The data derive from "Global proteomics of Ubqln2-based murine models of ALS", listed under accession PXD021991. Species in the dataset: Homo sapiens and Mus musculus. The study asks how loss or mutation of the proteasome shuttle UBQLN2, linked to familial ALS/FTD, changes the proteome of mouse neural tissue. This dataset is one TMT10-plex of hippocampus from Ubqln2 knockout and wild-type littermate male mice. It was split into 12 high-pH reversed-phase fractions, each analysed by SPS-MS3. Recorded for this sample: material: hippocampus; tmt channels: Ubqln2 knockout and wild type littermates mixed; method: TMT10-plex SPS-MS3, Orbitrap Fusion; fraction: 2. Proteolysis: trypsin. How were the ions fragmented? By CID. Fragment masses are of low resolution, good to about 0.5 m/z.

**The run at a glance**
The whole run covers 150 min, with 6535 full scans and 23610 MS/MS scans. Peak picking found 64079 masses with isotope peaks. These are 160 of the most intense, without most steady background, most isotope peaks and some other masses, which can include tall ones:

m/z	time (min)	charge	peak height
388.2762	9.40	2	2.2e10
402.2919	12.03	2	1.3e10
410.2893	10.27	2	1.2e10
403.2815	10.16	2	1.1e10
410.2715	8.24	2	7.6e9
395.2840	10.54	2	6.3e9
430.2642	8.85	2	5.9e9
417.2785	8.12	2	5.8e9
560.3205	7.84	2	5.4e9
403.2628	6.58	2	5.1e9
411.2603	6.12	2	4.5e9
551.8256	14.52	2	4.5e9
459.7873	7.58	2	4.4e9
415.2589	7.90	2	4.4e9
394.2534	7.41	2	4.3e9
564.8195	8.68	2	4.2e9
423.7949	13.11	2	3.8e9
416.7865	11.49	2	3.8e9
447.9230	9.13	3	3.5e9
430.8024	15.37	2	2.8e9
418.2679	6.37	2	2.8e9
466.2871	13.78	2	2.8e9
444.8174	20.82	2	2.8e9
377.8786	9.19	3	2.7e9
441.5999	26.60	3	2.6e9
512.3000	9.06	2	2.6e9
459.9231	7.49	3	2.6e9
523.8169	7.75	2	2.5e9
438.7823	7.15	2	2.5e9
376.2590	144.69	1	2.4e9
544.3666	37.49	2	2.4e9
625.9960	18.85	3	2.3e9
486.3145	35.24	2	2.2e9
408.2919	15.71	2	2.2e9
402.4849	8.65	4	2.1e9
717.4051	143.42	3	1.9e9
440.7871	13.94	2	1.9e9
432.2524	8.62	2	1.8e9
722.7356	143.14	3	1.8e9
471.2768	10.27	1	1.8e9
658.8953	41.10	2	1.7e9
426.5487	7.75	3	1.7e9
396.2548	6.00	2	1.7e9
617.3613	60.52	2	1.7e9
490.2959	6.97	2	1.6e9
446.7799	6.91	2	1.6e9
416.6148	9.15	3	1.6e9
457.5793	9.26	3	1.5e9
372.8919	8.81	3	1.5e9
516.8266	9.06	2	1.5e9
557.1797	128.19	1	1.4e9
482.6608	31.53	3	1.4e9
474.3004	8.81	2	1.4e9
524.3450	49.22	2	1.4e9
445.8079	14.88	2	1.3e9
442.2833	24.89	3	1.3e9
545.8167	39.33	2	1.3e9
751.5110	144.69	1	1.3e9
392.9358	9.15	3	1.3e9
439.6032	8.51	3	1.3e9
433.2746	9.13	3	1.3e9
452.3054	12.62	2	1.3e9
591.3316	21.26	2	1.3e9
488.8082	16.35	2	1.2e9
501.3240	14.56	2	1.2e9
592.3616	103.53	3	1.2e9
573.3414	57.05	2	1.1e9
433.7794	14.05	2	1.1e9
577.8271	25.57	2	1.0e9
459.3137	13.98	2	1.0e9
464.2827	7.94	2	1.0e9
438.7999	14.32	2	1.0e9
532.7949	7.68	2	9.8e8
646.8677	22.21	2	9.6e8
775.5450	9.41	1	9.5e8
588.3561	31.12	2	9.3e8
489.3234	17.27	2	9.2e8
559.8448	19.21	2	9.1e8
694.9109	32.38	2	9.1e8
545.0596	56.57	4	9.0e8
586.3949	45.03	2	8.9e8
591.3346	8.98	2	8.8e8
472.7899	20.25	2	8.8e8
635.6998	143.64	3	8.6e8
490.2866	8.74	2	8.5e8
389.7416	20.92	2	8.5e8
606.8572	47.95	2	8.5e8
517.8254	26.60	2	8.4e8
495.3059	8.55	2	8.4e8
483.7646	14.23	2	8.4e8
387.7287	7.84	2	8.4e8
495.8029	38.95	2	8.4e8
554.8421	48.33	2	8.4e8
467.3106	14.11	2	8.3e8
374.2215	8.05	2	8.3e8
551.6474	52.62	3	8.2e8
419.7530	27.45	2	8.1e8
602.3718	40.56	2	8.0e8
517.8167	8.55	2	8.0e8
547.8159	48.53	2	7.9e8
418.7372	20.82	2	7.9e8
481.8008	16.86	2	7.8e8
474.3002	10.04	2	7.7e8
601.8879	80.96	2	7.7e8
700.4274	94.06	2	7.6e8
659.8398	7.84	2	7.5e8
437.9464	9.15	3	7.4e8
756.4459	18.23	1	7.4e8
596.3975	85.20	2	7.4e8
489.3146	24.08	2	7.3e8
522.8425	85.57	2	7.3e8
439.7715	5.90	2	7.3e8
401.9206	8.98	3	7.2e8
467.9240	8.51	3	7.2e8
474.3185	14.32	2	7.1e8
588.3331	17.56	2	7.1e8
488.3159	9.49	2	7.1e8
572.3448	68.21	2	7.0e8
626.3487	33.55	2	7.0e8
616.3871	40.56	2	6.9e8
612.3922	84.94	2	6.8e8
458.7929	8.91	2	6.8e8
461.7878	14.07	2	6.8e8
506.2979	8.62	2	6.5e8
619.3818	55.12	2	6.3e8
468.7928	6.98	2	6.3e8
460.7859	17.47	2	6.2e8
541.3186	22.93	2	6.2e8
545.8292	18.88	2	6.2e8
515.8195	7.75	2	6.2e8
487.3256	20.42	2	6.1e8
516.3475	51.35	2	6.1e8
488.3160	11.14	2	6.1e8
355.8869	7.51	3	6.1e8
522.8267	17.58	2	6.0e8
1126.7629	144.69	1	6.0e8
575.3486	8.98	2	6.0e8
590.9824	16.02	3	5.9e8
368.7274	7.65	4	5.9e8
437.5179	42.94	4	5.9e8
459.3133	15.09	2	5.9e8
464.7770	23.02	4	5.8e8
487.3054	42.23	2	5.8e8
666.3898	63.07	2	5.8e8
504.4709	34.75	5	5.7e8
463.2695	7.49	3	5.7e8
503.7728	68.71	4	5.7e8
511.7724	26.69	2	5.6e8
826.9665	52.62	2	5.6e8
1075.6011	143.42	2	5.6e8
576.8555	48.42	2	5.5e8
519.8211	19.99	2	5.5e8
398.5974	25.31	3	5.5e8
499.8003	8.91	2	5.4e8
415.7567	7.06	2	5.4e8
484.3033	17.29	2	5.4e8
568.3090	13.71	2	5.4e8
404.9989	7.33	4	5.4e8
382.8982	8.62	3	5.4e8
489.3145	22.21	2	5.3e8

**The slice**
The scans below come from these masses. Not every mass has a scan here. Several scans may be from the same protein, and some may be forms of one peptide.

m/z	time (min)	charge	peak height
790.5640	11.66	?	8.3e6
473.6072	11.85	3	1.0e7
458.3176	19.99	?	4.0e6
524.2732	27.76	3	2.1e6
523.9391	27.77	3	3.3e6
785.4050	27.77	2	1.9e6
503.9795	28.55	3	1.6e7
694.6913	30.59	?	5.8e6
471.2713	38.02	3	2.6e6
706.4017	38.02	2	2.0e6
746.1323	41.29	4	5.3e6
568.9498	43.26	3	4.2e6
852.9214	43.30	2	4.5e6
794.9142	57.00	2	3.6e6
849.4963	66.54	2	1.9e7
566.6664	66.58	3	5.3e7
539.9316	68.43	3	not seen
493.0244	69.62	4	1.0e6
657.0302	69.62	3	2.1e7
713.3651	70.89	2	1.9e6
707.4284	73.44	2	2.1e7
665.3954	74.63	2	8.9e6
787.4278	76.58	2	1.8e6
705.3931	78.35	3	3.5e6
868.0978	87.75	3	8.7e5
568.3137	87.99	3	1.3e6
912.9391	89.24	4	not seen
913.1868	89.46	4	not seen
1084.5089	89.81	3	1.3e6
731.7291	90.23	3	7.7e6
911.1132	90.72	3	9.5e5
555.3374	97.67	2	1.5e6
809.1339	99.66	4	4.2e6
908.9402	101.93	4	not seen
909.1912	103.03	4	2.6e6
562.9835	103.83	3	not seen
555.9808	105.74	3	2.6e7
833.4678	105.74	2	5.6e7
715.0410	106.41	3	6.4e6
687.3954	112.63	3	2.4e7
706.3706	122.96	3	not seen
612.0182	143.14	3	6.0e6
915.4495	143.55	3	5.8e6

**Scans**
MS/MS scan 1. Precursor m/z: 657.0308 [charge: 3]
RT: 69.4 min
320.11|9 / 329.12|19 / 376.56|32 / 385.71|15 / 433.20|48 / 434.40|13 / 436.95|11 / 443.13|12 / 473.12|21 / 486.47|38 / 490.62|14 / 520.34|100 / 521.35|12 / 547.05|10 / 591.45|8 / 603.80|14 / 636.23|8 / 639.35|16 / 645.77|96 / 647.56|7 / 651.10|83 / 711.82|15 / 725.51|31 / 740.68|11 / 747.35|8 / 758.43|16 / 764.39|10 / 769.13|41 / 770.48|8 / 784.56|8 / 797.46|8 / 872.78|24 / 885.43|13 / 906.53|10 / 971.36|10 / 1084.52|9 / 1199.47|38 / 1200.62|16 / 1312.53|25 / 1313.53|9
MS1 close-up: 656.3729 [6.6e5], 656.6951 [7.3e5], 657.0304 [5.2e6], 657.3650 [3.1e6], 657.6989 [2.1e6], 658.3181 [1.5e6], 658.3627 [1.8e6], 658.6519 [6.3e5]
Likeliest peptide: (tmt)-GDENINVLDLHSGK(tmt)
Match probability: 0.99
Alternative assignments: -
Protein: NACHT and WD repeat domain-containing protein 2 (Nwd2, Q6P5U7)
Ion assignments:
376.56 → y1
433.20 → y2
520.34 → y3
329.12 → y4(2+)
770.48 → y5
385.71 → y5(2+)
885.43 → y6
784.56 → y12(2+)
758.43 → b5
971.36 → b7
486.47 → b7(2+)
1084.52 → b8
1199.47 → b9
1312.53 → b10
725.51 → b11(2+)
769.13 → b12(2+)
797.46 → b13(2+)
639.35 → y4-H2O
591.45 → b9-H2O(2+)
651.10 → parent-H2O(3+)
434.40 → y2 iso1
521.35 → y3 iso1
1200.62 → b9 iso1
1313.53 → b10 iso1

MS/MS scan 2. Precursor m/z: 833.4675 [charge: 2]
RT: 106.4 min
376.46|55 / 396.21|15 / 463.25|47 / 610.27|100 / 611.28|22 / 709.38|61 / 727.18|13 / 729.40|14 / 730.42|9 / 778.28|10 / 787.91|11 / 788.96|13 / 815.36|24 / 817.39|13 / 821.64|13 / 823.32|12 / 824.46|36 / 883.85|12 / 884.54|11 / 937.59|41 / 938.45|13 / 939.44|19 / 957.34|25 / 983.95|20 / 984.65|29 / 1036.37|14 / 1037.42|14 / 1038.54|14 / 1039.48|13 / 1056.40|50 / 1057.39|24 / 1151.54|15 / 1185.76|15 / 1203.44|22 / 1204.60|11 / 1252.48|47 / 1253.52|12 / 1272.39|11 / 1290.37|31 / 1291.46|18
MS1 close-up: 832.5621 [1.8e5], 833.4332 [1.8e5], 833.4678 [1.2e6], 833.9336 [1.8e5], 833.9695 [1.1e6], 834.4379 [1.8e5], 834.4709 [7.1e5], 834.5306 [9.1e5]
Likeliest peptide: NVTVTDVDIVFSK(tmt)
Match probability: 0.99
Alternative assignments: -
Protein: Tubulin polymerization-promoting protein (Tppp, Q7TQD2)
Ion assignments:
376.46 → y1
463.25 → y2
610.27 → y3
709.38 → y4
937.59 → y6
1036.37 → y7
1151.54 → y8
1252.48 → y9
729.40 → b7
957.34 → b9
1056.40 → b10
1203.44 → b11
1290.37 → b12
396.21 → b4-H2O
939.44 → b9-H2O
824.46 → parent-H2O(2+)
611.28 → y3 iso1
938.45 → y6 iso1
1057.39 → b10 iso1
1204.60 → b11 iso1
1253.52 → y9 iso1
1291.46 → b12 iso1

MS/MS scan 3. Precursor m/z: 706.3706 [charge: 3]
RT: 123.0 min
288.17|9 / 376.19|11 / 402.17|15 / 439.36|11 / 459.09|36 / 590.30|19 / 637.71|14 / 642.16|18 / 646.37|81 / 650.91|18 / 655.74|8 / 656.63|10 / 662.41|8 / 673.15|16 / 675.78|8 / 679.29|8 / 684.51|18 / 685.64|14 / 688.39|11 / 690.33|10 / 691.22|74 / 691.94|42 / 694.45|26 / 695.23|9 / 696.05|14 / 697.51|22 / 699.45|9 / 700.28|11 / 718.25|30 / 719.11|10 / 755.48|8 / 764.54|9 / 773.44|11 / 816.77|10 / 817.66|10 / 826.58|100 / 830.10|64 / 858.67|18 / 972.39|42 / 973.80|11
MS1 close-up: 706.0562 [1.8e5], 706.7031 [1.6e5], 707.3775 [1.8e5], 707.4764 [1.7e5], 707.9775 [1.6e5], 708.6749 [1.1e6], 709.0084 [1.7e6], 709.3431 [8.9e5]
Likeliest peptide: (tmt)-EAPDALPEFTVQMGNLR
Match probability: 0.99
Alternative assignments: -
Protein: Plexin-B1 (Plxnb1, Q8CJH3)
Ion assignments:
288.17 → y2
402.17 → y3
459.09 → y4
590.30 → y5
718.25 → y6
646.37 → y11(2+)
642.16 → b4
826.58 → b6
650.91 → b10(2+)
764.54 → b12(2+)
830.10 → b13(2+)
858.67 → b14(2+)
972.39 → b16(2+)
691.22 → b11-H2O(2+)
755.48 → b12-H2O(2+)
719.11 → y6 iso1

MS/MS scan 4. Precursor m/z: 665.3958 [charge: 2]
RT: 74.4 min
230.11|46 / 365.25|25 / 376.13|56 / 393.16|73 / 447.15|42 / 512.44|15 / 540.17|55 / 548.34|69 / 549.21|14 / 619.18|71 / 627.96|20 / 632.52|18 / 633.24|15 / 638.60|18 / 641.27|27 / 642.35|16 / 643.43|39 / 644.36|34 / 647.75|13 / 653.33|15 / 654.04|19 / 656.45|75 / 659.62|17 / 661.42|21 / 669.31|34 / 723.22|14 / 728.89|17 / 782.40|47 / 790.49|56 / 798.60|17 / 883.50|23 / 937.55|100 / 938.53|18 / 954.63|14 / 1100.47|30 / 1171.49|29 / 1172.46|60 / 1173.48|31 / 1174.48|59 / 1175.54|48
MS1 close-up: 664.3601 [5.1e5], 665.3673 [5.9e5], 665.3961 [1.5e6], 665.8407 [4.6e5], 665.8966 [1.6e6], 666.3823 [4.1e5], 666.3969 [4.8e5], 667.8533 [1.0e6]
Likeliest peptide: (tmt)-YFEITAK(tmt)
Match probability: 0.99
Alternative assignments: -
Protein: Junction-mediating and -regulatory protein (Jmy, Q9QXM1)
Ion assignments:
376.13 → y1
447.15 → y2
548.34 → y3
661.42 → y4
790.49 → y5
937.55 → y6
393.16 → b1
540.17 → b2
669.31 → b3
782.40 → b4
883.50 → b5
954.63 → b6
365.25 → a1
641.27 → a3
656.45 → parent-H2O(2+)
549.21 → y3 iso1
938.53 → y6 iso1

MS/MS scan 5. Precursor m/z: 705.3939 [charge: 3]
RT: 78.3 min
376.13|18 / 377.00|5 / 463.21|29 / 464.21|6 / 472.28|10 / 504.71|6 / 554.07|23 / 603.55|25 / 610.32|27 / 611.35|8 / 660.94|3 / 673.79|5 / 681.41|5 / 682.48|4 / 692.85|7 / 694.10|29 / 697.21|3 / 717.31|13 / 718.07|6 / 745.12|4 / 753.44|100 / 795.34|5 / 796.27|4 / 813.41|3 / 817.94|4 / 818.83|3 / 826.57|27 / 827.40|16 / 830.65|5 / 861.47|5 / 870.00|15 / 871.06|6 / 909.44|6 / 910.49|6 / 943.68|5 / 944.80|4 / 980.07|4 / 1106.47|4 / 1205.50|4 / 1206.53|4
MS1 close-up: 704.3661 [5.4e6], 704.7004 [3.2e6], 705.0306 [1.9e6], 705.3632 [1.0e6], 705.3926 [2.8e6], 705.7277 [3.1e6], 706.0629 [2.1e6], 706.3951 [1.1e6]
Likeliest peptide: (tmt)-VTSGQQIYVNNAFSK(tmt)
Match probability: 0.99
Alternative assignments: -
Protein: NACHT and WD repeat domain-containing protein 2 (Nwd2, Q6P5U7)
Ion assignments:
376.13 → y1
463.21 → y2
610.32 → y3
681.41 → y4
795.34 → y5
909.44 → y6
504.71 → y7(2+)
472.28 → b7(2+)
1106.47 → b8
554.07 → b8(2+)
1205.50 → b9
603.55 → b9(2+)
717.31 → b11(2+)
826.57 → b13(2+)
870.00 → b14(2+)
813.41 → b6-NH3
377.00 → y1 iso1
464.21 → y2 iso1
611.35 → y3 iso1

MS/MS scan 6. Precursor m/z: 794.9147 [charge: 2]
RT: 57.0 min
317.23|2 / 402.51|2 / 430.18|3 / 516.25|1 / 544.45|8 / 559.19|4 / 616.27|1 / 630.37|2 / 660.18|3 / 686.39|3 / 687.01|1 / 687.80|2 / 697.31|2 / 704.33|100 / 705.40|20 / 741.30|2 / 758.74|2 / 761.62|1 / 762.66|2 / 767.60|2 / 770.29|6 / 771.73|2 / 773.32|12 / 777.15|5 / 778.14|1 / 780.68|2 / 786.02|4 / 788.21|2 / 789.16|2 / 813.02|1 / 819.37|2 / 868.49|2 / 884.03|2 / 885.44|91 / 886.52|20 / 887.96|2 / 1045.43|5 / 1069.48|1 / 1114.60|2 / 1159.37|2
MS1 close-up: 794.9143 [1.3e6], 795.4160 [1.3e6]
Likeliest peptide: (tmt)-SLNPEDPSTPFR
Match probability: 0.99
Alternative assignments: -
Protein: Plexin-B1 (Plxnb1, Q8CJH3)
Ion assignments:
704.33 → y6
819.37 → y7
1045.43 → y9
1159.37 → y10
430.18 → b2
544.45 → b3
770.29 → b5
885.44 → b6
1069.48 → b8
686.39 → y6-H2O
868.49 → b6-NH3
516.25 → a3
786.02 → parent-H2O(2+)
705.40 → y6 iso1
886.52 → b6 iso1

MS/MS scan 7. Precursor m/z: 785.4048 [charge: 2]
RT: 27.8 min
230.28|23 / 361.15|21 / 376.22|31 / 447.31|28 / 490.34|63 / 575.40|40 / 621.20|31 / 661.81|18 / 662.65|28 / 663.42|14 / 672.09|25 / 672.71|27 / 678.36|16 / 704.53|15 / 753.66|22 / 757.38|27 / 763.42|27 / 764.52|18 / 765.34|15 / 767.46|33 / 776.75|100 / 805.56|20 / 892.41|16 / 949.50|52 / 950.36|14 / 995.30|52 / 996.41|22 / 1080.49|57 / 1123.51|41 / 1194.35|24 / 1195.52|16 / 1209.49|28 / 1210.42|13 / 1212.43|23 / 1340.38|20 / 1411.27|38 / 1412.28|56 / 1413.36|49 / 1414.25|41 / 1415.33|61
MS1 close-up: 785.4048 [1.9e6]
Likeliest peptide: (tmt)-MEMGSTEQAK(tmt)
Match probability: 0.99
Alternative assignments: -
Protein: Chromosome alignment-maintaining phosphoprotein 1 (Champ1, Q8K327)
Ion assignments:
376.22 → y1
447.31 → y2
575.40 → y3
704.53 → y4
805.56 → y5
892.41 → y6
949.50 → y7
1080.49 → y8
1209.49 → y9
361.15 → b1
490.34 → b2
621.20 → b3
678.36 → b4
995.30 → b7
1123.51 → b8
1194.35 → b9
776.75 → parent-H2O(2+)
950.36 → y7 iso1
996.41 → b7 iso1
1195.52 → b9 iso1
1210.42 → y9 iso1

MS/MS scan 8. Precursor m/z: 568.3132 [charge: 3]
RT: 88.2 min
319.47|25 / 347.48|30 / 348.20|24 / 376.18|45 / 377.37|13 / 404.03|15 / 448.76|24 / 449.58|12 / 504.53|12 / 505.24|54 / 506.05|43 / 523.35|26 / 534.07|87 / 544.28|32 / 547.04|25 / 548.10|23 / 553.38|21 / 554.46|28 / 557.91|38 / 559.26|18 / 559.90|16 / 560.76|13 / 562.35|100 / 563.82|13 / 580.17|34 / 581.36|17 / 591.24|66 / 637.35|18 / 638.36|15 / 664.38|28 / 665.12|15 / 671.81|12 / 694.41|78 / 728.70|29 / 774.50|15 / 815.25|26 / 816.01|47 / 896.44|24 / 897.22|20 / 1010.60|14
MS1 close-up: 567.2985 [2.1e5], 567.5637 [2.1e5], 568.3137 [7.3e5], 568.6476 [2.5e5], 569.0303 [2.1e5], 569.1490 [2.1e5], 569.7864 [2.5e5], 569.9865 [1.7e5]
Likeliest peptide: (tmt)-ATMSYLLGGGM(ox)K(tmt)
Match probability: 0.99
Alternative assignments: -
Protein: Tetratricopeptide repeat protein 19, mitochondrial (Ttc19, Q8CC21)
Ion assignments:
376.18 → y1
523.35 → y2
580.17 → y3
637.35 → y4
694.41 → y5
404.03 → y6(2+)
896.44 → b6
448.76 → b6(2+)
534.07 → b8(2+)
591.24 → b10(2+)
664.38 → b11(2+)
553.38 → b9-H2O(2+)
377.37 → y1 iso1
581.36 → y3 iso1

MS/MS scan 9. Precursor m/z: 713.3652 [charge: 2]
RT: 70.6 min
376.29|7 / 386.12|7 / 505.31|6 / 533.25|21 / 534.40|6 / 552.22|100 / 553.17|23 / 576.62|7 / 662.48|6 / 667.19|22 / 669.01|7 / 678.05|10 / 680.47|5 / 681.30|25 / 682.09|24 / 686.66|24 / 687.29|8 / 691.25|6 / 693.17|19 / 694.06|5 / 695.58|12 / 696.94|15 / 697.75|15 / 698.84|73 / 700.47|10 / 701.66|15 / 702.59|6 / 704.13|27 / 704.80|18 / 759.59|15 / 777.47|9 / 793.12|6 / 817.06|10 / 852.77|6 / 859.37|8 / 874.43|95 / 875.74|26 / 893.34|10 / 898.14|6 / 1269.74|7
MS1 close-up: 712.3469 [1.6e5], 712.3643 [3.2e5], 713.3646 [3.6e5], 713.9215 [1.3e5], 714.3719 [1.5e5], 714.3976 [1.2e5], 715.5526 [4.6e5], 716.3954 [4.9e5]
Likeliest peptide: (tmt)-GVFPEN(deam)FTER
Match probability: 0.50
Alternative assignments: -
Protein: Myc box-dependent-interacting protein 1 (Bin1, O08539), if the peptide is right
Ion assignments:
552.22 → y4
667.19 → y5
893.34 → y7
386.12 → b2
533.25 → b3
874.43 → b6
505.31 → a3
704.13 → parent-H2O(2+)
534.40 → b3 iso1
553.17 → y4 iso1

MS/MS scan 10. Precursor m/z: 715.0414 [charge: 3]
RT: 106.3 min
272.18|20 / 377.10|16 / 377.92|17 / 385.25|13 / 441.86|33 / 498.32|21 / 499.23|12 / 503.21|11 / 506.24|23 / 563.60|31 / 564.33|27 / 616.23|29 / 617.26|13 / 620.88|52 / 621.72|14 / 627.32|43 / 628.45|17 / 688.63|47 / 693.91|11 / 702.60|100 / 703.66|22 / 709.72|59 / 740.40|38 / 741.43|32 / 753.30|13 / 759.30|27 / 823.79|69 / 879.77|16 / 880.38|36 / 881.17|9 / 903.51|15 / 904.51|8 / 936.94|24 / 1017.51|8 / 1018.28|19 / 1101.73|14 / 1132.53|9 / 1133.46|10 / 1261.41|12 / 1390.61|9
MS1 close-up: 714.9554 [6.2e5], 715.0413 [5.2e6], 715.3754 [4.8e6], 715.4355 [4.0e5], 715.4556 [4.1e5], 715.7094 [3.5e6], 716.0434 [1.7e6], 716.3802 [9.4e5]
Likeliest peptide: (tmt)-C(cam)LIHEEDNYIELIPR
Match probability: 0.99
Alternative assignments: -
Protein: NACHT and WD repeat domain-containing protein 2 (Nwd2, Q6P5U7)
Ion assignments:
272.18 → y2
385.25 → y3
498.32 → y4
627.32 → y5
740.40 → y6
903.51 → y7
1017.51 → y8
1132.53 → y9
1390.61 → y11
503.21 → b2
616.23 → b3
753.30 → b4
377.10 → b4(2+)
441.86 → b5(2+)
506.24 → b6(2+)
563.60 → b7(2+)
620.88 → b8(2+)
702.60 → b9(2+)
759.30 → b10(2+)
823.79 → b11(2+)
880.38 → b12(2+)
936.94 → b13(2+)
617.26 → b3 iso1
628.45 → y5 iso1
904.51 → y7 iso1

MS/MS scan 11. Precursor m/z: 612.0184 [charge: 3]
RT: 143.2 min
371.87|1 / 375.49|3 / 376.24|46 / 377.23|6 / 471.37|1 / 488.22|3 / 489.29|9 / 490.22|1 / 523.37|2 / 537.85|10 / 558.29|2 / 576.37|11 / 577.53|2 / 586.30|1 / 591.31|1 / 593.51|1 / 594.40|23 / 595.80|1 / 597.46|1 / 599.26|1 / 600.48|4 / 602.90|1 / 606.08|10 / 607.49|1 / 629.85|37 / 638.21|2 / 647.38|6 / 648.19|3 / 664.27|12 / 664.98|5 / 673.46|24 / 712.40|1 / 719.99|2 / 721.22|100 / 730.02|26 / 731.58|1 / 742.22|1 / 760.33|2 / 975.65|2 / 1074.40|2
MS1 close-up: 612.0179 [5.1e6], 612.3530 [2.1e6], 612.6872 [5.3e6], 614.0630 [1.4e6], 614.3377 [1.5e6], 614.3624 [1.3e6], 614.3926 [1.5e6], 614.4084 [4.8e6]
Likeliest peptide: (tmt)-VSSPMDEVLASLK(tmt)
Match probability: 0.99
Alternative assignments: -
Protein: Junction-mediating and -regulatory protein (Jmy, Q9QXM1)
Ion assignments:
376.24 → y1
489.29 → y2
576.37 → y3
647.38 → y4
760.33 → y5
600.48 → b4
488.22 → b7(2+)
537.85 → b8(2+)
594.40 → b9(2+)
629.85 → b10(2+)
673.46 → b11(2+)
730.02 → b12(2+)
664.27 → b11-H2O(2+)
721.22 → b12-H2O(2+)
606.08 → parent-H2O(3+)
377.23 → y1 iso1
490.22 → y2 iso1
577.53 → y3 iso1
648.19 → y4 iso1

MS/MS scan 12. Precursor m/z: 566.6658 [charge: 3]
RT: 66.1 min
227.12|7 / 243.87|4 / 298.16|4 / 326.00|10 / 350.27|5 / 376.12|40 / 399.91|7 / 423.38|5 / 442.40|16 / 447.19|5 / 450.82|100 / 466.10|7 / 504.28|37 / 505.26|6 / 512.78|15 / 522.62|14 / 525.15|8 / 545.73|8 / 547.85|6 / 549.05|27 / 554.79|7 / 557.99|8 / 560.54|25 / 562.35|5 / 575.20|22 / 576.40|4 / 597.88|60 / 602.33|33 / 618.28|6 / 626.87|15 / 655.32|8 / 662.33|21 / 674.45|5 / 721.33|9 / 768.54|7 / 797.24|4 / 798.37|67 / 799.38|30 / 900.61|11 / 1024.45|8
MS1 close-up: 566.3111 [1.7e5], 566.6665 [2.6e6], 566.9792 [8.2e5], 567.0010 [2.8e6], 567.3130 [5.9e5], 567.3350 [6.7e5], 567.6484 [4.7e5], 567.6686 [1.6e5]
Likeliest peptide: (tmt)-SDAVPVPEVAQK(tmt)
Match probability: 0.99
Alternative assignments: -
Protein: Neurabin-1 (Ppp1r9a, H3BJD6)
Ion assignments:
376.12 → y1
504.28 → y2
575.20 → y3
674.45 → y4
900.61 → y6
450.82 → y6(2+)
549.05 → y8(2+)
602.33 → b4
798.37 → b6
399.91 → b6(2+)
1024.45 → b8
512.78 → b8(2+)
562.35 → b9(2+)
597.88 → b10(2+)
662.33 → b11(2+)
560.54 → parent-H2O(3+)
505.26 → y2 iso1
799.38 → b6 iso1

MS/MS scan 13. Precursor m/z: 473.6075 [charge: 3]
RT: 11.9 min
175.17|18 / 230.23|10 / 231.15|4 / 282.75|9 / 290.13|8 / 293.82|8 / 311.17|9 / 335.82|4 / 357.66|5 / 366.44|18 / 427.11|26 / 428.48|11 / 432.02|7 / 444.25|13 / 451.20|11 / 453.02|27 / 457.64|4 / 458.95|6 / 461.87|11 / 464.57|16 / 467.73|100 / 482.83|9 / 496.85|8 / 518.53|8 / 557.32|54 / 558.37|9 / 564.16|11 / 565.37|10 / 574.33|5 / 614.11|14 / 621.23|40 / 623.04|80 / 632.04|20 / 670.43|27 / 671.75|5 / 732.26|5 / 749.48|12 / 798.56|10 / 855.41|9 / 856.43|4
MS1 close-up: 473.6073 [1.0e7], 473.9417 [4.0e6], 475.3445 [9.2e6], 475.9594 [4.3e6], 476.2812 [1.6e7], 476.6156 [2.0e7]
Likeliest peptide: (tmt)-TLLLQGHHDR
Match probability: 0.99
Alternative assignments: -
Protein: WD repeat and FYVE domain-containing protein 1 (Wdfy1, E9Q4P1)
Ion assignments:
175.17 → y1
290.13 → y2
427.11 → y3
564.16 → y4
621.23 → y5
311.17 → y5(2+)
444.25 → b2
557.32 → b3
670.43 → b4
798.56 → b5
855.41 → b6
428.48 → b6(2+)
496.85 → b7(2+)
623.04 → b9(2+)
732.26 → y6-NH3
467.73 → parent-H2O(3+)
558.37 → b3 iso1
856.43 → b6 iso1

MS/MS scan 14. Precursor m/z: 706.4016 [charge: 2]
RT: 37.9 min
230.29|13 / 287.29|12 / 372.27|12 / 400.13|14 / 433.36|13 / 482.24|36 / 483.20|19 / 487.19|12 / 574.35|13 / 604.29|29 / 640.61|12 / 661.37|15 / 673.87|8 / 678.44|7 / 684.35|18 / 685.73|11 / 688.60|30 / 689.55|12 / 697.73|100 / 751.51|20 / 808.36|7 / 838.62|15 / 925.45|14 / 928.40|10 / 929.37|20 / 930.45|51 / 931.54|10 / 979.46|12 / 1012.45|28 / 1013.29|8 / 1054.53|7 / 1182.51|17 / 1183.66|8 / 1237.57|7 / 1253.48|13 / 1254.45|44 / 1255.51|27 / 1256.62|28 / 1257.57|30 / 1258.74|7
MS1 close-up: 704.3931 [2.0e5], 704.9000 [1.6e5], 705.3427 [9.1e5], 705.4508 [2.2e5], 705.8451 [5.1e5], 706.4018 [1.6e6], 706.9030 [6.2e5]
Likeliest peptide: (tmt)-GLSSSFGNGK(tmt)
Match probability: 0.99
Alternative assignments: -
Protein: Proenkephalin-B (Pdyn, O35417)
Ion assignments:
433.36 → y2
604.29 → y4
751.51 → y5
838.62 → y6
925.45 → y7
1012.45 → y8
287.29 → b1
400.13 → b2
487.19 → b3
574.35 → b4
661.37 → b5
808.36 → b6
979.46 → b8
372.27 → a2
697.73 → parent-H2O(2+)
1013.29 → y8 iso1

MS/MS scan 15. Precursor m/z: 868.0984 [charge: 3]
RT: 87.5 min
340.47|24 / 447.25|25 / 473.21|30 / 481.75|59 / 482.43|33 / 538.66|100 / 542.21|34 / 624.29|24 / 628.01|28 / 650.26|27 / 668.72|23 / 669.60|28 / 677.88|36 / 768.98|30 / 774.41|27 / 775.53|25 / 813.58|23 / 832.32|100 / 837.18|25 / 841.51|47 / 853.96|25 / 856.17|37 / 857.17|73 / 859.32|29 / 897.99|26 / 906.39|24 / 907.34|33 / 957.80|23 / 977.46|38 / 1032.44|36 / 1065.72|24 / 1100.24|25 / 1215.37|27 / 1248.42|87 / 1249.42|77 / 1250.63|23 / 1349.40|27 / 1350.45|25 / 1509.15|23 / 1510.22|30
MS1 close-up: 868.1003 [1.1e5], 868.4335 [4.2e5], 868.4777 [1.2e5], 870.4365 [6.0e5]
Likeliest peptide: (tmt)-ALGAHLTSIC(cam)TPEEQDFVNDR
Match probability: 0.90
Alternative assignments: -
Protein: Brevican core protein (Bcan, Q61361)
Ion assignments:
650.26 → y5
1248.42 → y10
1349.40 → y11
906.39 → y15(2+)
542.21 → b4
340.47 → b5(2+)
677.88 → b11(2+)
977.46 → b16(2+)
1100.24 → b18(2+)
774.41 → b6-H2O
668.72 → b11-H2O(2+)
447.25 → b7(2+) or y7(2+)
1249.42 → y10 iso1
1350.45 → y11 iso1

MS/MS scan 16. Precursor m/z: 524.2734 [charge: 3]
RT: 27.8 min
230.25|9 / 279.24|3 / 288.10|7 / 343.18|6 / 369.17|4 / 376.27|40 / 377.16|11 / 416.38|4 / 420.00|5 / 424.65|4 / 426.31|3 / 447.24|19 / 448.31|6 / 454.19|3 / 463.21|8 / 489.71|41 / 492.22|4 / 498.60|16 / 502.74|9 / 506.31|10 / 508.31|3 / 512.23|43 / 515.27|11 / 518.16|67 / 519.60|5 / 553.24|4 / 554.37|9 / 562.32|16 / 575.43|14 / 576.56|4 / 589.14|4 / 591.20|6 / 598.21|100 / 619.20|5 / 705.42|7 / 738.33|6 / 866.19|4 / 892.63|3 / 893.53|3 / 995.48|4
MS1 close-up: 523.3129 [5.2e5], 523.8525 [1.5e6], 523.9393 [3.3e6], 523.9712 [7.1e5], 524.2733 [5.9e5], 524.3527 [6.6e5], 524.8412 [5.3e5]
Likeliest peptide: (tmt)-MEMGSTEQAK(tmt) as its M+1 isotope
Match probability: 0.99
Alternative assignments: -
Protein: Chromosome alignment-maintaining phosphoprotein 1 (Champ1, Q8K327)
Ion assignments:
376.27 → y1
447.24 → y2
575.43 → y3
892.63 → y6
995.48 → b7
498.60 → b7(2+)
562.32 → b8(2+)
598.21 → b9(2+)
424.65 → b6-H2O(2+)
553.24 → b8-H2O(2+)
518.16 → parent-H2O(3+)
377.16 → y1 iso1
448.31 → y2 iso1
576.56 → y3 iso1

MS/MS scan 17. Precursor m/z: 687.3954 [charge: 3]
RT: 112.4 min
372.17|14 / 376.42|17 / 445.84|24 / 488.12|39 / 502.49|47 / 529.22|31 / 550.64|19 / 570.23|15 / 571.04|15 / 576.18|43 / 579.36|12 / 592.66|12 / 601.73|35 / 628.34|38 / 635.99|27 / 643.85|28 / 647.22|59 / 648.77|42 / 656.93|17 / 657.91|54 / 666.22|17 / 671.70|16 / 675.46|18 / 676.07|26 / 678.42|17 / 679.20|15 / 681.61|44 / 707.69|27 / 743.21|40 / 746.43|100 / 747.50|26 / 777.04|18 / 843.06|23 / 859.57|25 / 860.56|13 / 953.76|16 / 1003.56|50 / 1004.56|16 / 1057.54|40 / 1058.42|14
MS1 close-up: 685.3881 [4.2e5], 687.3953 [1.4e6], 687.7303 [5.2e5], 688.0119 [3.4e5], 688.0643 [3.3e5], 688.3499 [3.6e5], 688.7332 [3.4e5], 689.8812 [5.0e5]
Likeliest peptide: (tmt)-LRDEFIPTIVASSNLR
Match probability: 0.99
Alternative assignments: -
Protein: NACHT and WD repeat domain-containing protein 2 (Nwd2, Q6P5U7)
Ion assignments:
576.18 → y5
647.22 → y6
746.43 → y7
1057.54 → y10
529.22 → y10(2+)
372.17 → b4(2+)
445.84 → b5(2+)
1003.56 → b6
502.49 → b6(2+)
601.73 → b8(2+)
657.91 → b9(2+)
707.69 → b10(2+)
743.21 → b11(2+) or b4
859.57 → y15(2+) or y8
681.61 → parent-H2O(3+)
747.50 → y7 iso1
1004.56 → b6 iso1
1058.42 → y10 iso1

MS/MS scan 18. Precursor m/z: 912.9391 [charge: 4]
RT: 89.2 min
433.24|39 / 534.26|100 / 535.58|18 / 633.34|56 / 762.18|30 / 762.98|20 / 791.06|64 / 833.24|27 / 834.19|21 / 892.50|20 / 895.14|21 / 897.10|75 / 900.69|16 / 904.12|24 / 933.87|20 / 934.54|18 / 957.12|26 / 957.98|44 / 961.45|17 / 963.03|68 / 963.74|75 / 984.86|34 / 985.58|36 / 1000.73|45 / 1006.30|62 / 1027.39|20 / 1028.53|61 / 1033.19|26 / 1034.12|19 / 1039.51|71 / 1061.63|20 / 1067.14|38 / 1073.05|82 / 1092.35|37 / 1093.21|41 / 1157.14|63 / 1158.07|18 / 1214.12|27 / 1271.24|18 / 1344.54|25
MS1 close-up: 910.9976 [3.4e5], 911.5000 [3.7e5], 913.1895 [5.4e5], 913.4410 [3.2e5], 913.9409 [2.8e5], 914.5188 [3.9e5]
Likeliest peptide: (tmt)-C(cam)TAGEILSHPWVSDDASQENNM(ox)QAEVTGK(tmt)
Match probability: 0.99
Alternative assignments: -
Protein: Serine/threonine-protein kinase DCLK2 (Dclk2, Q6PGN3)
Ion assignments:
433.24 → y2
534.26 → y3
633.34 → y4
961.45 → y7
933.87 → y15(2+)
791.06 → b12(2+)
984.86 → b16(2+)
1028.53 → b17(2+)
1092.35 → b18(2+)
1157.14 → b19(2+)
1214.12 → b20(2+)
1271.24 → b21(2+)
1344.54 → b22(2+)

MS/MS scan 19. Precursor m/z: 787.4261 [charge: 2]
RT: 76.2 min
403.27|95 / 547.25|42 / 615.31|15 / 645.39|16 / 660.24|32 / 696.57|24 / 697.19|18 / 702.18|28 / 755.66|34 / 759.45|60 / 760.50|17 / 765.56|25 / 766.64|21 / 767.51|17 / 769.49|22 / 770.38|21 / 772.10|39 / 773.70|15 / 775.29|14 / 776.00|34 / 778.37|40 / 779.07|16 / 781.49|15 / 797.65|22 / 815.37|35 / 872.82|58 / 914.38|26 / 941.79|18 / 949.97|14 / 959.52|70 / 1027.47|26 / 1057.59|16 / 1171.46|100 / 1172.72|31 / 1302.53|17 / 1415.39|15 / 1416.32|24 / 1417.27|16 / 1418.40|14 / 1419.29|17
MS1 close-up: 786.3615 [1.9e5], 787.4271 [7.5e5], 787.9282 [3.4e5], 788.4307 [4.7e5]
Likeliest peptide: (tmt)-STELVLSPDMPR
Match probability: 0.99
Alternative assignments: -
Protein: RB1-inducible coiled-coil protein 1 (Rb1cc1, Q9ESK9)
Ion assignments:
403.27 → y3
615.31 → y5
702.18 → y6
815.37 → y7
914.38 → y8
1027.47 → y9
547.25 → b3
660.24 → b4
759.45 → b5
959.52 → b7
1171.46 → b9
1302.53 → b10
778.37 → parent-H2O(2+)
760.50 → b5 iso1

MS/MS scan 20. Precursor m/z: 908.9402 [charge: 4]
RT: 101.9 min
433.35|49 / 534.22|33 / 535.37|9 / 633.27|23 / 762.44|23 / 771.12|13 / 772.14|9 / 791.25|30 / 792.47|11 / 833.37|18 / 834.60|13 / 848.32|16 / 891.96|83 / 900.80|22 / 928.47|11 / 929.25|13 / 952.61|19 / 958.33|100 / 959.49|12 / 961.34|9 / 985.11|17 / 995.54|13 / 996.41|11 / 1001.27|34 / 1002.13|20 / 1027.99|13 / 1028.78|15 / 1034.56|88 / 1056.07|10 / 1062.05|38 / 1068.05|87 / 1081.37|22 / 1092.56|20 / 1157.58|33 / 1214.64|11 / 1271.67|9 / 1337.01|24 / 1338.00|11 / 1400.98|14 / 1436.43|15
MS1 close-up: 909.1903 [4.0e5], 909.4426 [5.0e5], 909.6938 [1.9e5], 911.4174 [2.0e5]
Against scan 18, the neutral mass is about 16.00 Da lighter. Shared peaks include that scan's b12(2+), b16(2+), b17(2+), y2, y4 and y7. Shifted by that mass, divided by the ion's charge: that scan's b22(2+) to 1337.01.
Likeliest peptide: (tmt)-C(cam)TAGEILSHPWVSDDASQENNMQAEVTGK(tmt)
Match probability: 0.90
Alternative assignments: -
Protein: Serine/threonine-protein kinase DCLK2 (Dclk2, Q6PGN3)
Ion assignments:
433.35 → y2
633.27 → y4
762.44 → y5
833.37 → y6
961.34 → y7
791.25 → b12(2+)
891.96 → b14(2+)
985.11 → b16(2+)
1028.78 → b17(2+)
1337.01 → b22(2+)
1400.98 → b23(2+)
1436.43 → b24(2+)
534.22 → y3 or a3
1092.56 → y8 or b18(2+)

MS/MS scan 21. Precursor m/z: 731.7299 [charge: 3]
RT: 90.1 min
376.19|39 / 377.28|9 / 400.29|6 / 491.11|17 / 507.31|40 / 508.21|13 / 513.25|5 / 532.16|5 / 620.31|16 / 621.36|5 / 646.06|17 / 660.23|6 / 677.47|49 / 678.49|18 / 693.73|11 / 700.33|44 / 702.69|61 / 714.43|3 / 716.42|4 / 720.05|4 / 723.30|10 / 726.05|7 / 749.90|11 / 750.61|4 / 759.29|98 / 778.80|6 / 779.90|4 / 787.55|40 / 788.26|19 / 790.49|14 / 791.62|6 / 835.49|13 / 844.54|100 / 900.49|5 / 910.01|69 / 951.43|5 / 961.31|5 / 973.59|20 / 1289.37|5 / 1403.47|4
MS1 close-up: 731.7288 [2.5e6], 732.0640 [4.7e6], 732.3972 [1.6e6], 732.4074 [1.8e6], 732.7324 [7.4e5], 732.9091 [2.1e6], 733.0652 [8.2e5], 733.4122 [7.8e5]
Likeliest peptide: (tmt)-SSGAGGGGSGGSGAGGLIGLMK(tmt)
Match probability: 0.90
Alternative assignments: -
Protein: E3 ubiquitin-protein ligase CBL (Cbl, P22682)
Ion assignments:
376.19 → y1
507.31 → y2
620.31 → y3
677.47 → y4
790.49 → y5
532.16 → b4
961.31 → b11
702.69 → b17(2+)
759.29 → b18(2+)
787.55 → b19(2+)
749.90 → b18-H2O(2+)
900.49 → b21-H2O(2+)
693.73 → b17-H2O(2+) or b17-NH3(2+)
377.28 → y1 iso1
508.21 → y2 iso1
621.36 → y3 iso1
678.49 → y4 iso1
791.62 → y5 iso1

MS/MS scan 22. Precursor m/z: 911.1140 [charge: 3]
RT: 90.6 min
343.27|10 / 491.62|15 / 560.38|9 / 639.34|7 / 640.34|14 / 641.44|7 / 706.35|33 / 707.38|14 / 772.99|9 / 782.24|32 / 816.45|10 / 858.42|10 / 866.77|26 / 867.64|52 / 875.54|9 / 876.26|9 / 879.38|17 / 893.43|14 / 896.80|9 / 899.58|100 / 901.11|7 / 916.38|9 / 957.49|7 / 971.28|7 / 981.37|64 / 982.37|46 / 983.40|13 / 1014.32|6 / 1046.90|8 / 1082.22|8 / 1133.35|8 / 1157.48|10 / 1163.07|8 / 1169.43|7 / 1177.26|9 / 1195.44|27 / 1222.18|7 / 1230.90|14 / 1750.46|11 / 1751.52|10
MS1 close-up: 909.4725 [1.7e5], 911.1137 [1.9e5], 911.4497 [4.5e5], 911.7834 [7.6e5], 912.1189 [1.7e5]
Likeliest peptide: (tmt)-IYSIPISEDGGGGSSTPEDPAEAPR
Match probability: 0.90
Alternative assignments: -
Protein: Brevican core protein (Bcan, Q61361)
Ion assignments:
640.34 → y6
981.37 → y9
491.62 → y9(2+)
1082.22 → y10
1169.43 → y11
706.35 → b4
916.38 → b6
782.24 → b14(2+)
876.26 → b16(2+)
1046.90 → b19(2+)
1230.90 → b23(2+)
899.58 → y19-H2O(2+)
772.99 → b14-H2O(2+)
816.45 → b15-H2O(2+)
866.77 → b16-H2O(2+)
343.27 → y3 or b1
1195.44 → y24(2+) or b22(2+)
641.44 → y6 iso1
707.38 → b4 iso1
982.37 → y9 iso1

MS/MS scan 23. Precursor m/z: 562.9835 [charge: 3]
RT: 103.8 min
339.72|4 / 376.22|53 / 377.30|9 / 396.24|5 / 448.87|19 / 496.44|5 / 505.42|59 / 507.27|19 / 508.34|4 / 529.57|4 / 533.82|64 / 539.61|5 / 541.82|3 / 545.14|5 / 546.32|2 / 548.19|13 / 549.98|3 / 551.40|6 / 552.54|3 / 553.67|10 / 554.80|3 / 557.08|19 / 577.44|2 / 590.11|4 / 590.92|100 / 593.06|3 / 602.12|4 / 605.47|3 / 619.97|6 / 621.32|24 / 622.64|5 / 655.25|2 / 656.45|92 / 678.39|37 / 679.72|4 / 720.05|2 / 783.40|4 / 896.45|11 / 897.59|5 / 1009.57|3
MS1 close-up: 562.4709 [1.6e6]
Against scan 8, the neutral mass is about 15.99 Da lighter. The peaks in common include that scan's b6, b6(2+), b8(2+), b10(2+) and y1. Moved by the same mass, divided by the ion's charge: that scan's b11(2+) to 656.45, y2 to 507.27, y4 to 621.32, y5 to 678.39, y6(2+) to 396.24.
Likeliest peptide: (tmt)-ATMSYLLGGGMK(tmt)
Match probability: 0.99
Alternative assignments: -
Protein: Tetratricopeptide repeat protein 19, mitochondrial (Ttc19, Q8CC21)
Ion assignments:
376.22 → y1
507.27 → y2
621.32 → y4
678.39 → y5
339.72 → y5(2+)
396.24 → y6(2+)
783.40 → b5
896.45 → b6
448.87 → b6(2+)
1009.57 → b7
505.42 → b7(2+)
533.82 → b8(2+)
590.92 → b10(2+)
656.45 → b11(2+)
553.67 → b9-H2O(2+) or b9-NH3(2+)
557.08 → parent-H2O(3+)
377.30 → y1 iso1
508.34 → y2 iso1
897.59 → b6 iso1

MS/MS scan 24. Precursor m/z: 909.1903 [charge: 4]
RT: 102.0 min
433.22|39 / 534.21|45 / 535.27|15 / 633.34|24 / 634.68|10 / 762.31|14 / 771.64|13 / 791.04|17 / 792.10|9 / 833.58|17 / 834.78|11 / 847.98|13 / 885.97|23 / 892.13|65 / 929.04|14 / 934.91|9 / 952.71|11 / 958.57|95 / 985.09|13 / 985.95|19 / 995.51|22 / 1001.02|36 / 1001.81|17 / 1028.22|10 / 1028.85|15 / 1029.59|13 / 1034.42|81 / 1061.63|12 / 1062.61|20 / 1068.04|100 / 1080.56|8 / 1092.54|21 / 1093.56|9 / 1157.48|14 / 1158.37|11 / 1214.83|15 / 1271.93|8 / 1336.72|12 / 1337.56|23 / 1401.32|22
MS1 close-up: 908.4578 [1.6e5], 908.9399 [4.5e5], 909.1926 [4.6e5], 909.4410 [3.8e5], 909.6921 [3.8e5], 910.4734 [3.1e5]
Likeliest peptide: (tmt)-C(cam)TAGEILSHPWVSDDASQENNMQAEVTGK(tmt) as its M+1 isotope
Match probability: 0.80
Alternative assignments: (tmt)-C(cam)TAGEILSHPWVSDDASQENNMQ(deam)AEVTGK(tmt) (prob. 0.05)
Protein: Serine/threonine-protein kinase DCLK2 (Dclk2, Q6PGN3)
Ion assignments, taking the likeliest candidate:
433.22 → y2
633.34 → y4
762.31 → y5
1092.54 → y8
1061.63 → b8
791.04 → b12(2+)
892.13 → b14(2+)
985.09 → b16(2+)
1028.85 → b17(2+)
1157.48 → b19(2+)
1336.72 → b22(2+)
534.21 → y3 or a3
1093.56 → y8 iso1

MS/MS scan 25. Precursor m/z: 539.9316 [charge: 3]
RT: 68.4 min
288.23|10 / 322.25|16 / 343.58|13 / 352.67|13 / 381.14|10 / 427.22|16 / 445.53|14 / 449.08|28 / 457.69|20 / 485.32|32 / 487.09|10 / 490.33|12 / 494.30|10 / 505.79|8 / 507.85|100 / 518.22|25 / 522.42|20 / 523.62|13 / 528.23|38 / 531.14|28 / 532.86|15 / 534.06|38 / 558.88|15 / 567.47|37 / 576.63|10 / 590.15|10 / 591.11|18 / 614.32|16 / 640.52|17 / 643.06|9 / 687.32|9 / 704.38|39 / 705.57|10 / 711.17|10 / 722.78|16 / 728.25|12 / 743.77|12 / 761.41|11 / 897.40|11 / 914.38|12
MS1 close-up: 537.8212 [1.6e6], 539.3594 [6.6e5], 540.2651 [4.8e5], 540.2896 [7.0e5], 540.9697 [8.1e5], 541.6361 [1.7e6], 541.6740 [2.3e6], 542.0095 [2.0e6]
Likeliest peptide: (tmt)-METLGENEYFR
Match probability: 0.99
Alternative assignments: -
Protein: E3 ubiquitin-protein ligase CBL (Cbl, P22682)
Ion assignments:
322.25 → y2
485.32 → y3
614.32 → y4
914.38 → y7
457.69 → y7(2+)
490.33 → b2
704.38 → b4
761.41 → b5
381.14 → b5(2+)
567.47 → b8(2+)
897.40 → y7-NH3
534.06 → parent-H2O(3+)
705.57 → b4 iso1

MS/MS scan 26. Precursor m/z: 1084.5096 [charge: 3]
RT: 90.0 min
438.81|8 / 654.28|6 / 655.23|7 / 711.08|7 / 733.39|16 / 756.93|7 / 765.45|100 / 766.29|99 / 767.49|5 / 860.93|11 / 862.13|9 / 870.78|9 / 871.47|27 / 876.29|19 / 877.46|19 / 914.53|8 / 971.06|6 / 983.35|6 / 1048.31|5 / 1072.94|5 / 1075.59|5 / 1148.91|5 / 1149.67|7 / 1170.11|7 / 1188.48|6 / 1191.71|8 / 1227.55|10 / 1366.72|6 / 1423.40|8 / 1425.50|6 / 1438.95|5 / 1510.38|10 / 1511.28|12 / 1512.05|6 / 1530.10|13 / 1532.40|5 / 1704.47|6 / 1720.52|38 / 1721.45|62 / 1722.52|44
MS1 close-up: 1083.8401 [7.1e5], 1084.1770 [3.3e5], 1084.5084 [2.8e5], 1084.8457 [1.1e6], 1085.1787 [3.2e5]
Likeliest peptide: (tmt)-YSLVDQTSGDQSPLPPC(cam)TPTPPC(cam)AEM(ox)R as its M+2 isotope
Match probability: 0.50
Alternative assignments: -
Protein: Tyrosine-protein phosphatase non-receptor type 11 (Ptpn11, P35235), if the peptide is right
Ion assignments:
876.29 → y7
765.45 → y13(2+)
870.78 → y15(2+)
1423.40 → b11
1510.38 → b12
1720.52 → b14
860.93 → b14(2+)
1148.91 → y21-H2O(2+)
1227.55 → b21-NH3(2+) or b21-H2O(2+)

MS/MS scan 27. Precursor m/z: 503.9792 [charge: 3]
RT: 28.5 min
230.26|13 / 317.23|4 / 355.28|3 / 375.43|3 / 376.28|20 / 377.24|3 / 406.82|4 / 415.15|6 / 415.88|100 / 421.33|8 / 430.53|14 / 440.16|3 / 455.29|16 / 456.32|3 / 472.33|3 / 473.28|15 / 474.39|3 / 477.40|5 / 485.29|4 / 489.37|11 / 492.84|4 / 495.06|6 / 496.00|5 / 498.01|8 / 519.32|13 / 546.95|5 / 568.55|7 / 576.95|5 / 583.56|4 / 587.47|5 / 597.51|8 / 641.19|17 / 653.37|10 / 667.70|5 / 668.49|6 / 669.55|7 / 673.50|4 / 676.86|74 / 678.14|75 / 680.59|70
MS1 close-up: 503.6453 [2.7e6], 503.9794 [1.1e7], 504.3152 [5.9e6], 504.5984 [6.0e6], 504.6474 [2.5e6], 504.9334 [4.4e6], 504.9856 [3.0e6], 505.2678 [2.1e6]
Likeliest peptide: (tmt)-STFDK(tmt)PK(tmt)
Match probability: 0.98
Alternative assignments: -
Protein: Neurabin-1 (Ppp1r9a, H3BJD6)
Ion assignments:
376.28 → y1
473.28 → y2
415.88 → y3(2+)
546.95 → y5(2+)
597.51 → y6(2+)
317.23 → b1
680.59 → b4
519.32 → b5(2+)
455.29 → y2-H2O
377.24 → y1 iso1
474.39 → y2 iso1

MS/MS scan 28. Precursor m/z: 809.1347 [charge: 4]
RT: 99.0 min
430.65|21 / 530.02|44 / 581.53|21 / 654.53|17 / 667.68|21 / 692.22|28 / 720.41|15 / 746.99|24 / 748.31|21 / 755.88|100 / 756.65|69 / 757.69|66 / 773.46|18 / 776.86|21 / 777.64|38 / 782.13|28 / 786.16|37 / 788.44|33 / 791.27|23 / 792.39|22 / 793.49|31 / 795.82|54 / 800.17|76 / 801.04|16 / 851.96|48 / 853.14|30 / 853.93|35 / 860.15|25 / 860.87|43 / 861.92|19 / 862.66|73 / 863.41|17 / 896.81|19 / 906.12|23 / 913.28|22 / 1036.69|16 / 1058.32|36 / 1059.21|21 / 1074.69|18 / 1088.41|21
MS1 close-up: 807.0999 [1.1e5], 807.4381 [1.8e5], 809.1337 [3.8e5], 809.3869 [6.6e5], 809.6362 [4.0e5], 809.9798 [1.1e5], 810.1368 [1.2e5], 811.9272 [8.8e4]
Likeliest peptide: (tmt)-YSLVDQTSGDQSPLPPC(cam)TPTPPC(cam)AEMR
Match probability: 0.90
Alternative assignments: -
Protein: Tyrosine-protein phosphatase non-receptor type 11 (Ptpn11, P35235)
Ion assignments:
860.15 → y7
430.65 → y7(2+)
1058.32 → y9
862.66 → y15(2+)
906.12 → y16(2+)
692.22 → b4
860.87 → b14(2+)
1088.41 → b18(2+)
748.31 → y13-H2O(2+)
896.81 → y16-H2O(2+)
851.96 → b14-H2O(2+)
1059.21 → y9 iso1

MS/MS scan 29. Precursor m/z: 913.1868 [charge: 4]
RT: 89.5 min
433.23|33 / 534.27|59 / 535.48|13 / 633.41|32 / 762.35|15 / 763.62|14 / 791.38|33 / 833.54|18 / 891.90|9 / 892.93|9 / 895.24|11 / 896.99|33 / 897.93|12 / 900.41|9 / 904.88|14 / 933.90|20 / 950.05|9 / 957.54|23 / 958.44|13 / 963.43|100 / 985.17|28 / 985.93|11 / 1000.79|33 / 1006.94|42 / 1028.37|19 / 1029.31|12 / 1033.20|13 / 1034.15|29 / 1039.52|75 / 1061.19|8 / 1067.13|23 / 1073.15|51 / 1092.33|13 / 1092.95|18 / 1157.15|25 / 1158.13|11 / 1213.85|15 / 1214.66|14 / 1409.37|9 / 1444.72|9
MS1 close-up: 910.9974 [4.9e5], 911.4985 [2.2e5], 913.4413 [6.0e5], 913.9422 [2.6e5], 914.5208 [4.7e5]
Likeliest peptide: (tmt)-C(cam)TAGEILSHPWVSDDASQEN(deam)NM(ox)QAEVTGK(tmt)
Match probability: 0.35
Alternative assignments: (tmt)-C(cam)TAGEILSHPWVSDDASQENN(deam)M(ox)QAEVTGK(tmt) (prob. 0.20); (tmt)-C(cam)TAGEILSHPWVSDDASQ(deam)ENNM(ox)QAEVTGK(tmt) (prob. 0.15); (tmt)-C(cam)TAGEILSHPWVSDDASQENNM(ox)Q(deam)AEVTGK(tmt) (prob. 0.10)
Too few site-determining ions to place the modification firmly.
Protein: Serine/threonine-protein kinase DCLK2 (Dclk2, Q6PGN3), if the peptide is right
Ion assignments, taking the likeliest candidate:
433.23 → y2
534.27 → y3
633.41 → y4
762.35 → y5
833.54 → y6
791.38 → b12(2+)
891.90 → b14(2+)
985.17 → b16(2+)
1028.37 → b17(2+)
1092.95 → b18(2+)
1157.15 → b19(2+)
1409.37 → b23(2+)
1444.72 → b24(2+)

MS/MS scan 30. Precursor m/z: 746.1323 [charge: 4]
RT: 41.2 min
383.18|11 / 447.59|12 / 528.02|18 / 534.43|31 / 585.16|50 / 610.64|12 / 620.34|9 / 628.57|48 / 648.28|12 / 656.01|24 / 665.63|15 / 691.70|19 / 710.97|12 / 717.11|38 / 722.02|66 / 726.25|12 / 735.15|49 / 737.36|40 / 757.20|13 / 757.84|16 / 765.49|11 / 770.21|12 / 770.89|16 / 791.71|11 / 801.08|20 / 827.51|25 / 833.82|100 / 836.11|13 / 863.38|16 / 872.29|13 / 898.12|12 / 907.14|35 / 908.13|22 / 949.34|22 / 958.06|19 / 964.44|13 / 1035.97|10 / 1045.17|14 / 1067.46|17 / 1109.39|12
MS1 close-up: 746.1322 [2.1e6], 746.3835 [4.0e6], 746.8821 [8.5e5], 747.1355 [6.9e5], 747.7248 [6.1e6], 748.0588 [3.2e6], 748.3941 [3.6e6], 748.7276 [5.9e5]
Likeliest peptide: (tmt)-IATIHEC(cam)DSGEASAAATPHPATTSK(tmt)
Match probability: 0.99
Alternative assignments: -
Protein: Voltage-dependent calcium channel beta subunit-associated regulatory protein (Cbarp, Q66L44)
Ion assignments:
665.63 → y4
833.82 → y6
534.43 → y8(2+)
585.16 → y9(2+)
656.01 → y11(2+)
691.70 → y12(2+)
735.15 → y13(2+)
770.89 → y14(2+)
907.14 → y17(2+)
1109.39 → y20(2+)
628.57 → b4
765.49 → b5
528.02 → b7(2+)
722.02 → b11(2+)
757.84 → b12(2+)
801.08 → b13(2+)
872.29 → b15(2+)
958.06 → b17(2+)
717.11 → b19(3+)
726.25 → y13-H2O(2+)
610.64 → b4-H2O
827.51 → b14-H2O(2+)
949.34 → b17-H2O(2+)

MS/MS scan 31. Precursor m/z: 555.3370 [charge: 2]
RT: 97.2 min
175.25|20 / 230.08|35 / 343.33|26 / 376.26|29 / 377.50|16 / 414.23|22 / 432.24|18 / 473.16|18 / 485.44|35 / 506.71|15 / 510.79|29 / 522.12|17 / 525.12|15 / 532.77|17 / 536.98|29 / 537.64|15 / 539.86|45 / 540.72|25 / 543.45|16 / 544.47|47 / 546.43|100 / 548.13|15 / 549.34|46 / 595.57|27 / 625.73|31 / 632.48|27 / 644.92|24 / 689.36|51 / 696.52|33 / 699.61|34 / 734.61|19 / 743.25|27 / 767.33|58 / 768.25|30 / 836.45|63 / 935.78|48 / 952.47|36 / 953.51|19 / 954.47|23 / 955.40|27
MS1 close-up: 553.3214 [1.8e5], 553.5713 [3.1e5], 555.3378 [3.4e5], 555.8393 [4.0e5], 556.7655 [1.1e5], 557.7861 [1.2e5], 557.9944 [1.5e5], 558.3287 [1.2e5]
Likeliest peptide: (tmt)-LAAFGFVR
Match probability: 0.99
Alternative assignments: -
Protein: Microtubule-associated tumor suppressor candidate 2 homolog (Mtus2, Q3UHD3)
Ion assignments:
175.25 → y1
625.73 → y5
696.52 → y6
767.33 → y7
343.33 → b1
414.23 → b2
485.44 → b3
632.48 → b4
689.36 → b5
836.45 → b6
935.78 → b7
546.43 → parent-H2O(2+)
768.25 → y7 iso1

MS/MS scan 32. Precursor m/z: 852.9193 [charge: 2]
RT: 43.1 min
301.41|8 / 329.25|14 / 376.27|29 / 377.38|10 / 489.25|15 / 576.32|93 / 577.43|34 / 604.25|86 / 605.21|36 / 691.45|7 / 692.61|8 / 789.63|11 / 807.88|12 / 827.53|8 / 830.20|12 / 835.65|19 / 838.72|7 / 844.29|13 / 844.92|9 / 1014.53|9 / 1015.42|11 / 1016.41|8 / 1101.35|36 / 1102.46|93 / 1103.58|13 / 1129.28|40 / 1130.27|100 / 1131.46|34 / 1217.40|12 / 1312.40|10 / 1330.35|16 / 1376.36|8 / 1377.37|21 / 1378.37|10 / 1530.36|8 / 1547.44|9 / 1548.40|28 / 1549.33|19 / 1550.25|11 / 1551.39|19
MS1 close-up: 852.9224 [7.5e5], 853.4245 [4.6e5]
Likeliest peptide: (tmt)-VC(cam)DSC(cam)YDSIK(tmt)
Match probability: 0.99
Alternative assignments: -
Protein: WD repeat and FYVE domain-containing protein 1 (Wdfy1, E9Q4P1)
Ion assignments:
376.27 → y1
1014.53 → y6
1101.35 → y7
1376.36 → y9
329.25 → b1
604.25 → b3
1129.28 → b7
301.41 → a1
489.25 → b2 or y2
576.32 → y3 or a3
377.38 → y1 iso1
605.21 → b3 iso1

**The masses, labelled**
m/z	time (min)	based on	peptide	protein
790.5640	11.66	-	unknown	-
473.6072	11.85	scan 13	(tmt)-TLLLQGHHDR	Wdfy1
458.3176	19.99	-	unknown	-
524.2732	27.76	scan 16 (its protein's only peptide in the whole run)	(tmt)-MEMGSTEQAK(tmt) as its M+1 isotope	Champ1 (rests on one peptide)
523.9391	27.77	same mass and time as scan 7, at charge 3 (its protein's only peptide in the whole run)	(tmt)-MEMGSTEQAK(tmt)	Champ1 (rests on one peptide)
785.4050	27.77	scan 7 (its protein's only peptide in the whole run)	(tmt)-MEMGSTEQAK(tmt)	Champ1 (rests on one peptide)
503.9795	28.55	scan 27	(tmt)-STFDK(tmt)PK(tmt)	Ppp1r9a
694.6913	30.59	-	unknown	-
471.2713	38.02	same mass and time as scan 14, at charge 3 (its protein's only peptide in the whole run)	(tmt)-GLSSSFGNGK(tmt)	Pdyn (rests on one peptide)
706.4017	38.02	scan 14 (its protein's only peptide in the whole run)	(tmt)-GLSSSFGNGK(tmt)	Pdyn (rests on one peptide)
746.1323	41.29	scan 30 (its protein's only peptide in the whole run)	(tmt)-IATIHEC(cam)DSGEASAAATPHPATTSK(tmt)	Cbarp (rests on one peptide)
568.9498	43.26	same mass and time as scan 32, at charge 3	(tmt)-VC(cam)DSC(cam)YDSIK(tmt)	Wdfy1
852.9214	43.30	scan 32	(tmt)-VC(cam)DSC(cam)YDSIK(tmt)	Wdfy1
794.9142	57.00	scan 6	(tmt)-SLNPEDPSTPFR	Plxnb1
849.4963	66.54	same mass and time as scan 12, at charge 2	(tmt)-SDAVPVPEVAQK(tmt)	Ppp1r9a
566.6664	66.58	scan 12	(tmt)-SDAVPVPEVAQK(tmt)	Ppp1r9a
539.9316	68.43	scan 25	(tmt)-METLGENEYFR	Cbl
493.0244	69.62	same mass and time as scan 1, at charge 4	(tmt)-GDENINVLDLHSGK(tmt)	Nwd2
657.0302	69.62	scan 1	(tmt)-GDENINVLDLHSGK(tmt)	Nwd2
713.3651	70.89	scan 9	(tmt)-GVFPEN(deam)FTER (uncertain)	Bin1, if the peptide is right
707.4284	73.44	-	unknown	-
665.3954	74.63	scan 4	(tmt)-YFEITAK(tmt)	Jmy
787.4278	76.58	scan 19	(tmt)-STELVLSPDMPR	Rb1cc1
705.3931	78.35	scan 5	(tmt)-VTSGQQIYVNNAFSK(tmt)	Nwd2
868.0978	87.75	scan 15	(tmt)-ALGAHLTSIC(cam)TPEEQDFVNDR	Bcan
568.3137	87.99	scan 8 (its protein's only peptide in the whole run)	(tmt)-ATMSYLLGGGM(ox)K(tmt)	Ttc19 (rests on one peptide)
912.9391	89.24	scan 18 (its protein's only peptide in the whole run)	(tmt)-C(cam)TAGEILSHPWVSDDASQENNM(ox)QAEVTGK(tmt)	Dclk2 (rests on one peptide)
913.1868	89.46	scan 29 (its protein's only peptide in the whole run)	(tmt)-C(cam)TAGEILSHPWVSDDASQEN(deam)NM(ox)QAEVTGK(tmt) (only a guess)	Dclk2, if the peptide is right (rests on one peptide)
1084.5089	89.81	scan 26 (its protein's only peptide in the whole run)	(tmt)-YSLVDQTSGDQSPLPPC(cam)TPTPPC(cam)AEM(ox)R as its M+2 isotope (uncertain)	Ptpn11, if the peptide is right (rests on one peptide)
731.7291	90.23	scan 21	(tmt)-SSGAGGGGSGGSGAGGLIGLMK(tmt)	Cbl
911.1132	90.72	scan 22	(tmt)-IYSIPISEDGGGGSSTPEDPAEAPR	Bcan
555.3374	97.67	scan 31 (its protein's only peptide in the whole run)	(tmt)-LAAFGFVR	Mtus2 (rests on one peptide)
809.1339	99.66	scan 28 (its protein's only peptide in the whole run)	(tmt)-YSLVDQTSGDQSPLPPC(cam)TPTPPC(cam)AEMR	Ptpn11 (rests on one peptide)
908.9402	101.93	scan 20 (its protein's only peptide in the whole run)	(tmt)-C(cam)TAGEILSHPWVSDDASQENNMQAEVTGK(tmt)	Dclk2 (rests on one peptide)
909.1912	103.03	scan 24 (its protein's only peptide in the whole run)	(tmt)-C(cam)TAGEILSHPWVSDDASQENNMQAEVTGK(tmt) as its M+1 isotope (modification uncertain)	Dclk2 (rests on one peptide)
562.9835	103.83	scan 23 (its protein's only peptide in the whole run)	(tmt)-ATMSYLLGGGMK(tmt)	Ttc19 (rests on one peptide)
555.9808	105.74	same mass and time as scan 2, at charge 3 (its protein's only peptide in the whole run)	NVTVTDVDIVFSK(tmt)	Tppp (rests on one peptide)
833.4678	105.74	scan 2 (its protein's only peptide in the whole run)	NVTVTDVDIVFSK(tmt)	Tppp (rests on one peptide)
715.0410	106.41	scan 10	(tmt)-C(cam)LIHEEDNYIELIPR	Nwd2
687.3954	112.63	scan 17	(tmt)-LRDEFIPTIVASSNLR	Nwd2
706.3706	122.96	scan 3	(tmt)-EAPDALPEFTVQMGNLR	Plxnb1
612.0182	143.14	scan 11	(tmt)-VSSPMDEVLASLK(tmt)	Jmy
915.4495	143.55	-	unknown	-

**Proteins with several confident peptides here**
- Scans 1, 5, 10 and 17: 4 peptides of NACHT and WD repeat domain-containing protein 2 (Nwd2, Q6P5U7). These scans cover residues 301-316, 558-572, 592-606 and 1544-1557 of its 1742 residues.
- Scans 3 and 6: 2 peptides of Plexin-B1 (Plxnb1, Q8CJH3). These scans cover residues 1366-1377 and 1437-1453 of its 2119 residues.
- Scans 4 and 11: 2 peptides of Junction-mediating and -regulatory protein (Jmy, Q9QXM1). These scans cover residues 434-440 and 882-894 of its 983 residues.
- Scans 12 and 27: 2 peptides of Neurabin-1 (Ppp1r9a, H3BJD6). These scans cover residues 32-38 and 274-285 of its 1292 residues.
- Scans 13 and 32: 2 peptides of WD repeat and FYVE domain-containing protein 1 (Wdfy1, E9Q4P1). These scans cover residues 235-244 and 343-352 of its 410 residues.
- Scans 15 and 22: 2 peptides of Brevican core protein (Bcan, Q61361). These scans cover residues 400-424 and 694-714 of its 883 residues.
- Scans 21 and 25: 2 peptides of E3 ubiquitin-protein ligase CBL (Cbl, P22682). These scans cover residues 8-29 and 104-114 of its 913 residues.